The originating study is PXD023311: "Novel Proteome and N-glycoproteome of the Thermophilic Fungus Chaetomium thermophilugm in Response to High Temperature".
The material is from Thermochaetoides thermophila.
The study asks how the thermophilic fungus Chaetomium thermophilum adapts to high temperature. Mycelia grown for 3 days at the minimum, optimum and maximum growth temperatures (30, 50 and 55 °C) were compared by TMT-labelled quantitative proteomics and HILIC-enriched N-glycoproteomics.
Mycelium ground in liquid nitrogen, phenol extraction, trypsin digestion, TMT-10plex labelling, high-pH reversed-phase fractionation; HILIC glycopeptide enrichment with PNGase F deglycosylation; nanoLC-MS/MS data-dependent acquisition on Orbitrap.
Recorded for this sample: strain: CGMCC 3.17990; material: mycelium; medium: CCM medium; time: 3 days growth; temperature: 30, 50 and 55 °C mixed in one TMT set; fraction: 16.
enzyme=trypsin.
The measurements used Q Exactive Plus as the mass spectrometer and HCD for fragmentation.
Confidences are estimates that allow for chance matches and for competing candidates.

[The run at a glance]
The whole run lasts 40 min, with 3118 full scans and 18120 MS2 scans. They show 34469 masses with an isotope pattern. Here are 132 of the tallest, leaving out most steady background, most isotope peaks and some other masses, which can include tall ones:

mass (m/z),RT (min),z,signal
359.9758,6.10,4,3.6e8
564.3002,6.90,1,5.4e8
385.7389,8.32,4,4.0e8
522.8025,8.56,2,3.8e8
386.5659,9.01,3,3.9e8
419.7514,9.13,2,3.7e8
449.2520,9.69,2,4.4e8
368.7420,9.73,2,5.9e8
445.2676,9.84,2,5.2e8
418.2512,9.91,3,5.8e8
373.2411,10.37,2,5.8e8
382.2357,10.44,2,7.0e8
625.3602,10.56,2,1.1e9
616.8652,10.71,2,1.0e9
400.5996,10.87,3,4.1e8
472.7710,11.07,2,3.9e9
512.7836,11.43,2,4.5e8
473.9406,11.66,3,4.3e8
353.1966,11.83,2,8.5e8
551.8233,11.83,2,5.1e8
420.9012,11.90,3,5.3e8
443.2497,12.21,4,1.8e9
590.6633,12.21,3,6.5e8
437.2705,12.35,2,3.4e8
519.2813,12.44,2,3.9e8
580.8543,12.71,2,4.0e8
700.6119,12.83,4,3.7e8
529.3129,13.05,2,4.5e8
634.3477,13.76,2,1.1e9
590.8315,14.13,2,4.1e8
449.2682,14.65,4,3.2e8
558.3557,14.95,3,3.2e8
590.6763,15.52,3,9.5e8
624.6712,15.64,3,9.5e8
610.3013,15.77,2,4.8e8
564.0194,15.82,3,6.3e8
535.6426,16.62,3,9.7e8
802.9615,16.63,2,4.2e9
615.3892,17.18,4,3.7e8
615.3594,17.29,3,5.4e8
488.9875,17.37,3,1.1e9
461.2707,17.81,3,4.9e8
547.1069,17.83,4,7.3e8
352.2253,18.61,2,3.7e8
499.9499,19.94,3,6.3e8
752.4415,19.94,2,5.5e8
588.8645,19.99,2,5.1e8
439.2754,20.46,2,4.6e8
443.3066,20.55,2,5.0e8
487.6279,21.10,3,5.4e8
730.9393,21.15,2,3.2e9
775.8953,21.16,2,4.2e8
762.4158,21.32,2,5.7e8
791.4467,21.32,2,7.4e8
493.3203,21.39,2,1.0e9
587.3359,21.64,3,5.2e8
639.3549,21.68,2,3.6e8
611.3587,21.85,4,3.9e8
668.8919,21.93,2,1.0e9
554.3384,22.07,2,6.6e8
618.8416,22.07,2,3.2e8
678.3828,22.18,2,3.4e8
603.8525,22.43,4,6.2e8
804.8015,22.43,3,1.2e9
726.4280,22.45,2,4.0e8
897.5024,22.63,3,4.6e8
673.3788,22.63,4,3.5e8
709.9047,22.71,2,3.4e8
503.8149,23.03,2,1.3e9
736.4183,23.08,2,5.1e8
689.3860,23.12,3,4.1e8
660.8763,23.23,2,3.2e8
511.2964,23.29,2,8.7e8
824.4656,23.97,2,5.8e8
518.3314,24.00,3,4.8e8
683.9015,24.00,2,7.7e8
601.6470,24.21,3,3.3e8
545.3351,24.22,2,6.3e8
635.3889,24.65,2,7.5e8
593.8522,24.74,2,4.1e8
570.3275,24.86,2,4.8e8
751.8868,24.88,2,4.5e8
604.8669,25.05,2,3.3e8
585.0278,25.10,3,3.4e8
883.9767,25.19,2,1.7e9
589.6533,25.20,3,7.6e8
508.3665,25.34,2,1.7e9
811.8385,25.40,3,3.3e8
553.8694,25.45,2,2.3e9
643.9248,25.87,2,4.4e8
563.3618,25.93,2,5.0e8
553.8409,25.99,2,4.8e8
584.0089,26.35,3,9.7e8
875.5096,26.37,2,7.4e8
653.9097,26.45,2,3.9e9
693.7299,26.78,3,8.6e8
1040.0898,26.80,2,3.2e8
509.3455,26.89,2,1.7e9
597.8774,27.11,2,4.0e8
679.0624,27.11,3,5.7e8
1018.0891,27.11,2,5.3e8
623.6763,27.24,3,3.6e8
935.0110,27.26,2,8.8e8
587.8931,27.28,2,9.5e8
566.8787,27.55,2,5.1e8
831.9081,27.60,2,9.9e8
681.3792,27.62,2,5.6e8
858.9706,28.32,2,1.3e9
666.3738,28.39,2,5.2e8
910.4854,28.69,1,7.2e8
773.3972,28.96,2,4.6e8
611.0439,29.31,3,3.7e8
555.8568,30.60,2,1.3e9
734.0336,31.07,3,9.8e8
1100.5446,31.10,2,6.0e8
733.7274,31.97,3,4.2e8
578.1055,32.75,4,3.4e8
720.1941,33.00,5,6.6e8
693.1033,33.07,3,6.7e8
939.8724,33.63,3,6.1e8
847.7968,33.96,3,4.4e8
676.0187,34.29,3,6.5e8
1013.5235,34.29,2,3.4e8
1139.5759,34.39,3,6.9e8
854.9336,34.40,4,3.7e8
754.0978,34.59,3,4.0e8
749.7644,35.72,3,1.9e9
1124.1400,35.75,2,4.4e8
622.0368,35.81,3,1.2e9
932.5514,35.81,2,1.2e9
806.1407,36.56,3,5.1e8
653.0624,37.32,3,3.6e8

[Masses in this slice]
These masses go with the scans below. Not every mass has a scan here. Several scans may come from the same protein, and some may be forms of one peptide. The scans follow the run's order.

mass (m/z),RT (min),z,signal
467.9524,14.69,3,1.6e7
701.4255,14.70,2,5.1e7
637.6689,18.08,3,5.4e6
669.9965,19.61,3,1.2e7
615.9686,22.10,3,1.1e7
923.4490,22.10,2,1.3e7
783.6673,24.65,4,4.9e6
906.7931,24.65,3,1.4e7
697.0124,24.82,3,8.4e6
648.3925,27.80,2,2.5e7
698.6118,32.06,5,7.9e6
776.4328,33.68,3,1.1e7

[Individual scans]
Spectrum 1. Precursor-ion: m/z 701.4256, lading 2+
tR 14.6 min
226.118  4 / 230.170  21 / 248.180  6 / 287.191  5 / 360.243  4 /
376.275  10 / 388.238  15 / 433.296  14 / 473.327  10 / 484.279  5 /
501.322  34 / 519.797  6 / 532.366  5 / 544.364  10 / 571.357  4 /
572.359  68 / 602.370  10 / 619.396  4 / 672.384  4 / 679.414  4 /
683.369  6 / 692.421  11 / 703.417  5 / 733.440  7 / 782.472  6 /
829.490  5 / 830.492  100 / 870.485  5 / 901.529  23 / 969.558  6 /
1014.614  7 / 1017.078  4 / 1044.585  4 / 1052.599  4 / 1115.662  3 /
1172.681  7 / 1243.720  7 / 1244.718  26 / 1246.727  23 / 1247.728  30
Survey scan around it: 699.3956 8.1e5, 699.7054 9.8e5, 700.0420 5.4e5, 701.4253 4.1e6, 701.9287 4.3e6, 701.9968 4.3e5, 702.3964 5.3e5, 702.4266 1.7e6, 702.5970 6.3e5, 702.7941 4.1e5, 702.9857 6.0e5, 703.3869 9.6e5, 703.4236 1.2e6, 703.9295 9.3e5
Hits:
- (tmt)-GTLAPGGSVGK(tmt) [almost certain]
Source protein: dihydroxy-acid dehydratase (CTHT_0068400, G0SH22, Chaetomium thermophilum)
Fragment annotation:
internal APG: 226.118
whole tag: 230.170
b1: 287.191
a2: 360.243
y1: 376.275
b2: 388.238
y2: 433.296
a3: 473.327
b3: 501.322
y3: 532.366
a4: 544.364
b4: 572.359
y4-NH3: 602.370
y4: 619.396
parent-H2O++: 692.421
y6: 733.440
y7: 830.492
b8: 870.485
y8: 901.529
b9: 969.558
y9: 1014.614
y10: 1115.662

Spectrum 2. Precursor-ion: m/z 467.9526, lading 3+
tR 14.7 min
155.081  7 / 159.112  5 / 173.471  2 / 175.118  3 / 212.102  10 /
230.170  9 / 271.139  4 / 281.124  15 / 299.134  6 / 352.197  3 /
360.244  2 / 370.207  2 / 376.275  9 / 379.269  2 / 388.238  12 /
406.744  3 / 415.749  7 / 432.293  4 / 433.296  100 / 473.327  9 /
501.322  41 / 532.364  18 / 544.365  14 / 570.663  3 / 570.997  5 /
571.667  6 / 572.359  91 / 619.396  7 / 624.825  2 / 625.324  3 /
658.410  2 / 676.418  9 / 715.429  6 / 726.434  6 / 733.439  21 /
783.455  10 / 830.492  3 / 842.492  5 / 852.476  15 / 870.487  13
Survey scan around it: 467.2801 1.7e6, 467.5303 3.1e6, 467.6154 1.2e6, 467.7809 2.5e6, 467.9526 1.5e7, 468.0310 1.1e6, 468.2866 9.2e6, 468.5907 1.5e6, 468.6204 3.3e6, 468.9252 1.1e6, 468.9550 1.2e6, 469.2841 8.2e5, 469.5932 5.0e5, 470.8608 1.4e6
Same neutral mass as scan 1, at another charge and at about the same time. Recurring here: that scan's b4, b8, y1, y2, y3, y4, y6 and y7.
Hits:
- (tmt)-GTLAPGGSVGK(tmt) [almost certain]
Source protein: dihydroxy-acid dehydratase (CTHT_0068400, G0SH22, Chaetomium thermophilum)
Fragment annotation:
internal PG: 155.081
internal PGG: 212.102
whole tag: 230.170
internal PGGS: 299.134
a2: 360.244
y1: 376.275
b2: 388.238
y7-H2O++: 406.744
y7++: 415.749
y2: 433.296
a3: 473.327
b3: 501.322
y3: 532.364
a4: 544.365
b4: 572.359
y4: 619.396
y5-H2O: 658.410
y5: 676.418
y6-H2O: 715.429
b6: 726.434
y6: 733.439
b7: 783.455
y7: 830.492
a8: 842.492
b8-H2O: 852.476
b8: 870.487

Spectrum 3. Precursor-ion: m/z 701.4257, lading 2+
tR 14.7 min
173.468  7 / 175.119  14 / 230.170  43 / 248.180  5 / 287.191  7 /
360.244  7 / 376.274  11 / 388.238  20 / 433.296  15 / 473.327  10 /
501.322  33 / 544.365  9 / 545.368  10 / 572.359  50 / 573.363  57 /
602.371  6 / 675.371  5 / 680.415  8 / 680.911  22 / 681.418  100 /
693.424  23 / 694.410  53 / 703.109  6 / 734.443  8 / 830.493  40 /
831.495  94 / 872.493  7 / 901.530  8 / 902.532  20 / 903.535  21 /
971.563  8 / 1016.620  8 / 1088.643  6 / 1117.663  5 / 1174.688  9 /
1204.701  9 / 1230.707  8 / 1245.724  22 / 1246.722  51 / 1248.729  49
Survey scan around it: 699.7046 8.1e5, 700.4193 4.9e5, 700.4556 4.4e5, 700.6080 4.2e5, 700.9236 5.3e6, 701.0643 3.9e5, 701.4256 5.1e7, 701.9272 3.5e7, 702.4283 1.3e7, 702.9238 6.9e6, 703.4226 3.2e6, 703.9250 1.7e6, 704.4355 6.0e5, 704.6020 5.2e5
Same precursor as scan 1 and at about the same time. Recurring here: that scan's b1, b2, b3, b4, y1, y2, y7 and y8.
Hits:
- (tmt)-GTLAPGGSVGK(tmt) [almost certain]
Source protein: dihydroxy-acid dehydratase (CTHT_0068400, G0SH22, Chaetomium thermophilum)
Fragment annotation:
whole tag: 230.170
b1: 287.191
a2: 360.244
y1: 376.274
b2: 388.238
y2: 433.296
a3: 473.327
b3: 501.322
a4: 544.365
b4: 572.359
y4-NH3: 602.371
y7: 830.493
y8: 901.530

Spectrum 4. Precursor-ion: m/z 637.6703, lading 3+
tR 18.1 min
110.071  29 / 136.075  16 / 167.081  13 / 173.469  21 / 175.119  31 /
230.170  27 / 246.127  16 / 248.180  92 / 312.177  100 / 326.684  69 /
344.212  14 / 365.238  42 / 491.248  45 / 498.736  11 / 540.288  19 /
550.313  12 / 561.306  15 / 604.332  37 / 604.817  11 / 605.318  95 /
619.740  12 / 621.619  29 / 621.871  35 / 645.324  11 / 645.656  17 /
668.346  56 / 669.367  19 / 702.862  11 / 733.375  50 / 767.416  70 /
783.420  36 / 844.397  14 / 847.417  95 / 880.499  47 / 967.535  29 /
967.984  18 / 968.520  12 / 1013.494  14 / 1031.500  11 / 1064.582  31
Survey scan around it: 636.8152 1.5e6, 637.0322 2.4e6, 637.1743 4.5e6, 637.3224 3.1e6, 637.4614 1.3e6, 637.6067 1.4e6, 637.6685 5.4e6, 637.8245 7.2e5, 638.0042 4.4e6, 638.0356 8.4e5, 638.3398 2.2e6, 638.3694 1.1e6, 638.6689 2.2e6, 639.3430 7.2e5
Hits:
- (tmt)-NM(ox)LENPSLVQLDHR [almost certain]
Source protein: Putative cytochrome c oxidase assembly protein (CTHT_0043040, G0SAP7, Chaetomium thermophilum)
Fragment annotation:
imm. H: 110.071
y1: 175.119
whole tag: 230.170
y2: 312.177
b1: 344.212
b2: 491.248
y4: 540.288
b3: 604.332
y5: 668.346
b4: 733.375
y6: 767.416
b5-CH4SO: 783.420
b5: 847.417
y7: 880.499
y8: 967.535
b7-H2O: 1013.494
b7: 1031.500
y9: 1064.582

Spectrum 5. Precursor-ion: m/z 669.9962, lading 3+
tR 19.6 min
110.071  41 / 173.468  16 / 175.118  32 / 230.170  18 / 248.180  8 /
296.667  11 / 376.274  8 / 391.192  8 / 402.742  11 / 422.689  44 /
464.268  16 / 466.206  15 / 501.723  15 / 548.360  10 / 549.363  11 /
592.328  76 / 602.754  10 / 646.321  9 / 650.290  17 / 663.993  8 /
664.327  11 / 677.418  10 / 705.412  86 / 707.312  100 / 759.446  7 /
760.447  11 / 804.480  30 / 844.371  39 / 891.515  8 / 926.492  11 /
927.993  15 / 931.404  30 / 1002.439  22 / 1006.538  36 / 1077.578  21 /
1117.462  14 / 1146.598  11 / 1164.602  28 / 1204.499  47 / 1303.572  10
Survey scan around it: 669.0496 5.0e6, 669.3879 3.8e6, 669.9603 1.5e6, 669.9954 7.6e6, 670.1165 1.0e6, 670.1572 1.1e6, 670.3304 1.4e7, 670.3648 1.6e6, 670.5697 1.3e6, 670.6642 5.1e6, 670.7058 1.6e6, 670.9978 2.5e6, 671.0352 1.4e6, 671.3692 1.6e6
Hits:
- (tmt)-YAQLVSDASHGC(cam)VTDR [almost certain]
Source protein: dihydroxy-acid dehydratase (CTHT_0068400, G0SH22, Chaetomium thermophilum)
Fragment annotation:
imm. H: 110.071
y1: 175.118
whole tag: 230.170
y3: 391.192
y7++: 422.689
b2: 464.268
y8++: 466.206
y9++: 501.723
b3: 592.328
y11++: 602.754
y5: 650.290
parent-H2O+++: 663.993
parent-H2O+++ iso1: 664.327
a4: 677.418
b4: 705.412
y6: 707.312
b5: 804.480
y7: 844.371
b6: 891.515
y8: 931.404
y9: 1002.439
b7: 1006.538
b8: 1077.578
y10: 1117.462
b9-H2O: 1146.598
b9: 1164.602
y11: 1204.499
y12: 1303.572

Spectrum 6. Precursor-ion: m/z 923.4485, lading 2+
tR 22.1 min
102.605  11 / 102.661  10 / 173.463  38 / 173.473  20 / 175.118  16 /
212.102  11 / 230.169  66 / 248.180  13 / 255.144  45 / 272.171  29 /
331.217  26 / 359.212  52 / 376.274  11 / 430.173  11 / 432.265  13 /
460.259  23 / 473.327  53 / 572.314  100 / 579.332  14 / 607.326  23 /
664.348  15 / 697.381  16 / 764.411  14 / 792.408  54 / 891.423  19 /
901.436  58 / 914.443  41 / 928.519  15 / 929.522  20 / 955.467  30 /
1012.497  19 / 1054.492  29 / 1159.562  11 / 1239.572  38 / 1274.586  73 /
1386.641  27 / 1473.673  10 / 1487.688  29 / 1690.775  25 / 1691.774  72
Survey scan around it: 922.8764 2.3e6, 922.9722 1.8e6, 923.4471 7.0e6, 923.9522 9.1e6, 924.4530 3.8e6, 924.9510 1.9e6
Hits:
- (tmt)-ETFGQYGFDQATPR [almost certain]
Source protein: FAD/NAD(P)-binding domain-containing protein (CTHT_0049480, G0SBA1, Chaetomium thermophilum)
Fragment annotation:
y1: 175.118
whole tag: 230.169
y2-NH3: 255.144
y2: 272.171
a1: 331.217
b1: 359.212
a2: 432.265
b2: 460.259
y5: 572.314
a3: 579.332
b3: 607.326
b4: 664.348
a5: 764.411
b5: 792.408
y8: 891.423
parent-H2O++: 914.443
b6: 955.467
b7: 1012.497
y9: 1054.492
b8: 1159.562
y11: 1239.572
b9: 1274.586
y12: 1386.641
b11: 1473.673
y13: 1487.688

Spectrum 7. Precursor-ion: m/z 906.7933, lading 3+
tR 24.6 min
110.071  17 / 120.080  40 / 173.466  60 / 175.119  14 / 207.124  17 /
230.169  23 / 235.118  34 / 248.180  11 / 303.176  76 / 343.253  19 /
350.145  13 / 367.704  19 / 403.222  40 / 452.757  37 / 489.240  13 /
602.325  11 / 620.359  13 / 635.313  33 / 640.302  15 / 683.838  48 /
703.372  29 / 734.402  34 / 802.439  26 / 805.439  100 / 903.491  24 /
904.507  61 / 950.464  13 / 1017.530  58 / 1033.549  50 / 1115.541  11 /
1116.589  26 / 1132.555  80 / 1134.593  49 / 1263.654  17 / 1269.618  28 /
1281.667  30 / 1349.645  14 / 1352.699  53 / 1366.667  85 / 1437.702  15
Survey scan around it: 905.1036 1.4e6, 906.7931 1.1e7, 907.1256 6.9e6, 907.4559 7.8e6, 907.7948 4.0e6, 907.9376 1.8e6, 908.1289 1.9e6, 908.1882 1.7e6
Hits:
- (tmt)-LYNNAVETFAPHDNTVTLADGAR [almost certain]
Source protein: FAD/NAD(P)-binding domain-containing protein (CTHT_0049480, G0SBA1, Chaetomium thermophilum)
Fragment annotation:
imm. H: 110.071
imm. F: 120.080
y1: 175.119
internal PH-CO: 207.124
whole tag: 230.169
internal PH: 235.118
y3: 303.176
b1: 343.253
internal PHD: 350.145
y5: 489.240
y6: 602.325
b3: 620.359
y12++: 635.313
y13++: 683.838
y7: 703.372
b4: 734.402
y8: 802.439
b5: 805.439
y9: 903.491
b6: 904.507
b15-NH3++: 950.464
y10: 1017.530
b7: 1033.549
b8-H2O: 1116.589
y11: 1132.555
b8: 1134.593
b9-H2O: 1263.654
y12: 1269.618
b9: 1281.667
y13-NH3: 1349.645
b10: 1352.699
y13: 1366.667
y14: 1437.702

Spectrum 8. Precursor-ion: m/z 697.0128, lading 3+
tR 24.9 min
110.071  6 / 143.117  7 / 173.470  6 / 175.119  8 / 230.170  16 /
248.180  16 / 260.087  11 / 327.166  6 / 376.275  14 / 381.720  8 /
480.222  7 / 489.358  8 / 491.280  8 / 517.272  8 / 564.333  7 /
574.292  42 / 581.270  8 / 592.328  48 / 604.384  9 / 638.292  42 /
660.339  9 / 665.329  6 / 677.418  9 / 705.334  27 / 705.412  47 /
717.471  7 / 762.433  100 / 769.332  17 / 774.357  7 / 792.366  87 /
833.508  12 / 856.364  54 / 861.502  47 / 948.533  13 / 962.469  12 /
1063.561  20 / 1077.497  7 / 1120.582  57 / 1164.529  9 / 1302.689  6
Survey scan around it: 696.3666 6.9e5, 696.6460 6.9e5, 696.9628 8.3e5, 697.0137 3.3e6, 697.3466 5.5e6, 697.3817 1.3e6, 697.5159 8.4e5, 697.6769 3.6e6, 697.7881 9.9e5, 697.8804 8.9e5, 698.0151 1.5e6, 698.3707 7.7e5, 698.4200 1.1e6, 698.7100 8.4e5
Hits:
- (tmt)-FNTIGVSDGISMGTTGM(ox)R [almost certain]
Source protein: dihydroxy-acid dehydratase (CTHT_0068400, G0SH22, Chaetomium thermophilum)
Fragment annotation:
y1: 175.119
whole tag: 230.170
internal SDG: 260.087
y4: 480.222
b2: 491.280
y5-CH4SO: 517.272
a3: 564.333
y6-CH4SO: 574.292
y5: 581.270
b3: 592.328
y6: 638.292
a4: 677.418
y7-CH4SO: 705.334
b4: 705.412
b5: 762.433
y7: 769.332
y8-CH4SO: 792.366
a6: 833.508
y8: 856.364
b6: 861.502
b7: 948.533
y10-CH4SO: 962.469
b8: 1063.561
y11-CH4SO: 1077.497
b9: 1120.582
y12-CH4SO: 1164.529
b11-H2O: 1302.689

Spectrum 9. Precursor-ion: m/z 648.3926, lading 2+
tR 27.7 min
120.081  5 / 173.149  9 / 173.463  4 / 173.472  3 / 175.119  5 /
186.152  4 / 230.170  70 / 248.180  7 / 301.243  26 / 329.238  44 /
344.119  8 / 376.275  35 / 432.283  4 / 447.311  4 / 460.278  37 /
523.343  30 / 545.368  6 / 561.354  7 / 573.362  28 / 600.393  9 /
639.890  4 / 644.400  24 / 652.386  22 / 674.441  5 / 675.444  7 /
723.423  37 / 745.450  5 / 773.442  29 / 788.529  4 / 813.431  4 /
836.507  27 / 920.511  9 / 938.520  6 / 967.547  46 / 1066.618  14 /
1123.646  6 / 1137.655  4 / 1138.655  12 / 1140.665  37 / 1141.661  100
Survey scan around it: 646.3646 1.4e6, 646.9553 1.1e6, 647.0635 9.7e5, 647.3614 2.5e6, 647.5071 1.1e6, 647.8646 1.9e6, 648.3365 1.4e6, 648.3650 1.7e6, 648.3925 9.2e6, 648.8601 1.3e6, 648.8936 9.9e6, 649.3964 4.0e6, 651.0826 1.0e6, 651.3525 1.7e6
Hits:
- (tmt)-VMLAEFK(tmt) [almost certain]
Source protein: FAD/NAD(P)-binding domain-containing protein (CTHT_0049480, G0SBA1, Chaetomium thermophilum)
Fragment annotation:
imm. F: 120.081
whole tag: 230.170
a1: 301.243
b1: 329.238
y1: 376.275
a2: 432.283
b2: 460.278
y2: 523.343
a3: 545.368
b3: 573.362
b4: 644.400
y3: 652.386
y4: 723.423
a5: 745.450
b5: 773.442
y5: 836.507
b6: 920.511
y6: 967.547

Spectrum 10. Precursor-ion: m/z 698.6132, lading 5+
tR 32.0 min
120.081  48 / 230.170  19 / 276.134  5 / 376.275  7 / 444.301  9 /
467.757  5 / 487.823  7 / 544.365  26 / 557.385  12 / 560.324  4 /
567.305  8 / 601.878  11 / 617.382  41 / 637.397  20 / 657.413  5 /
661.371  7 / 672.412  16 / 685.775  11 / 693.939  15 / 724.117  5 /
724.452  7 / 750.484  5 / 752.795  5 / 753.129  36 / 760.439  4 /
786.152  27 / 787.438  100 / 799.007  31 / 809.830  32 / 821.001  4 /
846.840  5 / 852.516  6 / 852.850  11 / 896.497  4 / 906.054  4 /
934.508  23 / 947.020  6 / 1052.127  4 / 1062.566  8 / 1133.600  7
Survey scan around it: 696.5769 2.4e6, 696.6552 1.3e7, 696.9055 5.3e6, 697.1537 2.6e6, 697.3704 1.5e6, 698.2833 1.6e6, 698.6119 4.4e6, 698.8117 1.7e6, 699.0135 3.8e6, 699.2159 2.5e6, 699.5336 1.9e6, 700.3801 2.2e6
Hits:
- (tmt)-LTIDDFQAVSDK(tmt)TPLLADLK(tmt)PSGK(tmt) [almost certain]
Source protein: dihydroxy-acid dehydratase (CTHT_0068400, G0SH22, Chaetomium thermophilum)
Fragment annotation:
imm. F: 120.081
whole tag: 230.170
internal FQ: 276.134
y1: 376.275
b2: 444.301
y5++: 487.823
y6++: 544.365
b3: 557.385
internal SDK(tmt): 560.324
y7++: 601.878
y4: 617.382
y8++: 637.397
internal ADLK(tmt): 657.413
internal SDK(tmt)T: 661.371
b4: 672.412
y13+++: 685.775
y9++: 693.939
y14+++: 724.117
y14+++ iso1: 724.452
y10++: 750.484
y15+++: 753.129
y16+++: 786.152
b5: 787.438
y11++: 799.007
y17+++: 809.830
y18+++: 852.516
y18+++ iso1: 852.850
b12++: 896.497
b6: 934.508
b13++: 947.020
b7: 1062.566
b8: 1133.600

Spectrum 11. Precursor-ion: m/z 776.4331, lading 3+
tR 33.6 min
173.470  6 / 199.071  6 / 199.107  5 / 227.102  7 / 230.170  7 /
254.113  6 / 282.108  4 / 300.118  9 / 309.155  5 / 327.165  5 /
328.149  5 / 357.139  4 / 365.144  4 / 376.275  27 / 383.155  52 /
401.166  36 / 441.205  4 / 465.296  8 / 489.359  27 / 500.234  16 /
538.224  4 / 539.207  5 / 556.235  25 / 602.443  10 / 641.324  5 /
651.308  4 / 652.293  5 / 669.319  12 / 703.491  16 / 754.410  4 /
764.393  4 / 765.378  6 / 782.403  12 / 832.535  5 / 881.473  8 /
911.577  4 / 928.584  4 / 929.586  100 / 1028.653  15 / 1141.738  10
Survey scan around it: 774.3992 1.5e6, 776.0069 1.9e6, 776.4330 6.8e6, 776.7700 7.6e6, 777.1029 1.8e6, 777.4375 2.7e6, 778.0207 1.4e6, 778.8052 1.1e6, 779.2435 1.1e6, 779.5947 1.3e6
Hits:
- (ac)-SSTTVPTQNDILVPETLLK(tmt) [highly likely]
Source protein: 60S ribosomal protein l7-like protein (CTHT_0071220, G0SFL0, Chaetomium thermophilum)
Fragment annotation:
b2-H2O: 199.071
internal PT: 199.107
internal PE: 227.102
whole tag: 230.170
b3-H2O: 300.118
internal PTQ-H2O: 309.155
internal PTQ: 327.165
internal PET: 328.149
y1: 376.275
b4-H2O: 401.166
y6++: 465.296
y2: 489.359
b5-H2O: 500.234
internal PTQND: 556.235
y3: 602.443
internal PTQNDI: 669.319
y4: 703.491
y5: 832.535
y6-H2O: 911.577
y6: 929.586
y7: 1028.653
y8: 1141.738

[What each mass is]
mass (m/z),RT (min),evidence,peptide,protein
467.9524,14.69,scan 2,(tmt)-GTLAPGGSVGK(tmt),dihydroxy-acid dehydratase (G0SH22)
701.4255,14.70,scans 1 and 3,(tmt)-GTLAPGGSVGK(tmt),dihydroxy-acid dehydratase (G0SH22)
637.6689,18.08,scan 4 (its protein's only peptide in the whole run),(tmt)-NM(ox)LENPSLVQLDHR,Putative cytochrome c oxidase assembly protein (G0SAP7) (rests on one peptide)
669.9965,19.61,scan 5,(tmt)-YAQLVSDASHGC(cam)VTDR,dihydroxy-acid dehydratase (G0SH22)
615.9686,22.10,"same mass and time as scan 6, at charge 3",(tmt)-ETFGQYGFDQATPR,FAD/NAD(P)-binding domain-containing protein (G0SBA1)
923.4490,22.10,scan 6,(tmt)-ETFGQYGFDQATPR,FAD/NAD(P)-binding domain-containing protein (G0SBA1)
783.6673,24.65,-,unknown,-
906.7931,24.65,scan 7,(tmt)-LYNNAVETFAPHDNTVTLADGAR,FAD/NAD(P)-binding domain-containing protein (G0SBA1)
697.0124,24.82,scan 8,(tmt)-FNTIGVSDGISMGTTGM(ox)R,dihydroxy-acid dehydratase (G0SH22)
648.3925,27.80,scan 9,(tmt)-VMLAEFK(tmt),FAD/NAD(P)-binding domain-containing protein (G0SBA1)
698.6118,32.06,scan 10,(tmt)-LTIDDFQAVSDK(tmt)TPLLADLK(tmt)PSGK(tmt),dihydroxy-acid dehydratase (G0SH22)
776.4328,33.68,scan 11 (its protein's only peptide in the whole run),(ac)-SSTTVPTQNDILVPETLLK(tmt),60S ribosomal protein l7-like protein (G0SFL0) (rests on one peptide)

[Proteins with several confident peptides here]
- Scans 1, 2, 3, 5, 8 and 10: 4 peptides of dihydroxy-acid dehydratase (CTHT_0068400, G0SH22, Chaetomium thermophilum). These scans cover residues 114-131, 329-352, 424-434 and 584-599 of its 605 residues.
- Scans 6, 7 and 9: 3 peptides of FAD/NAD(P)-binding domain-containing protein (CTHT_0049480, G0SBA1, Chaetomium thermophilum). These scans cover residues 115-137, 394-400 and 407-420 of its 455 residues.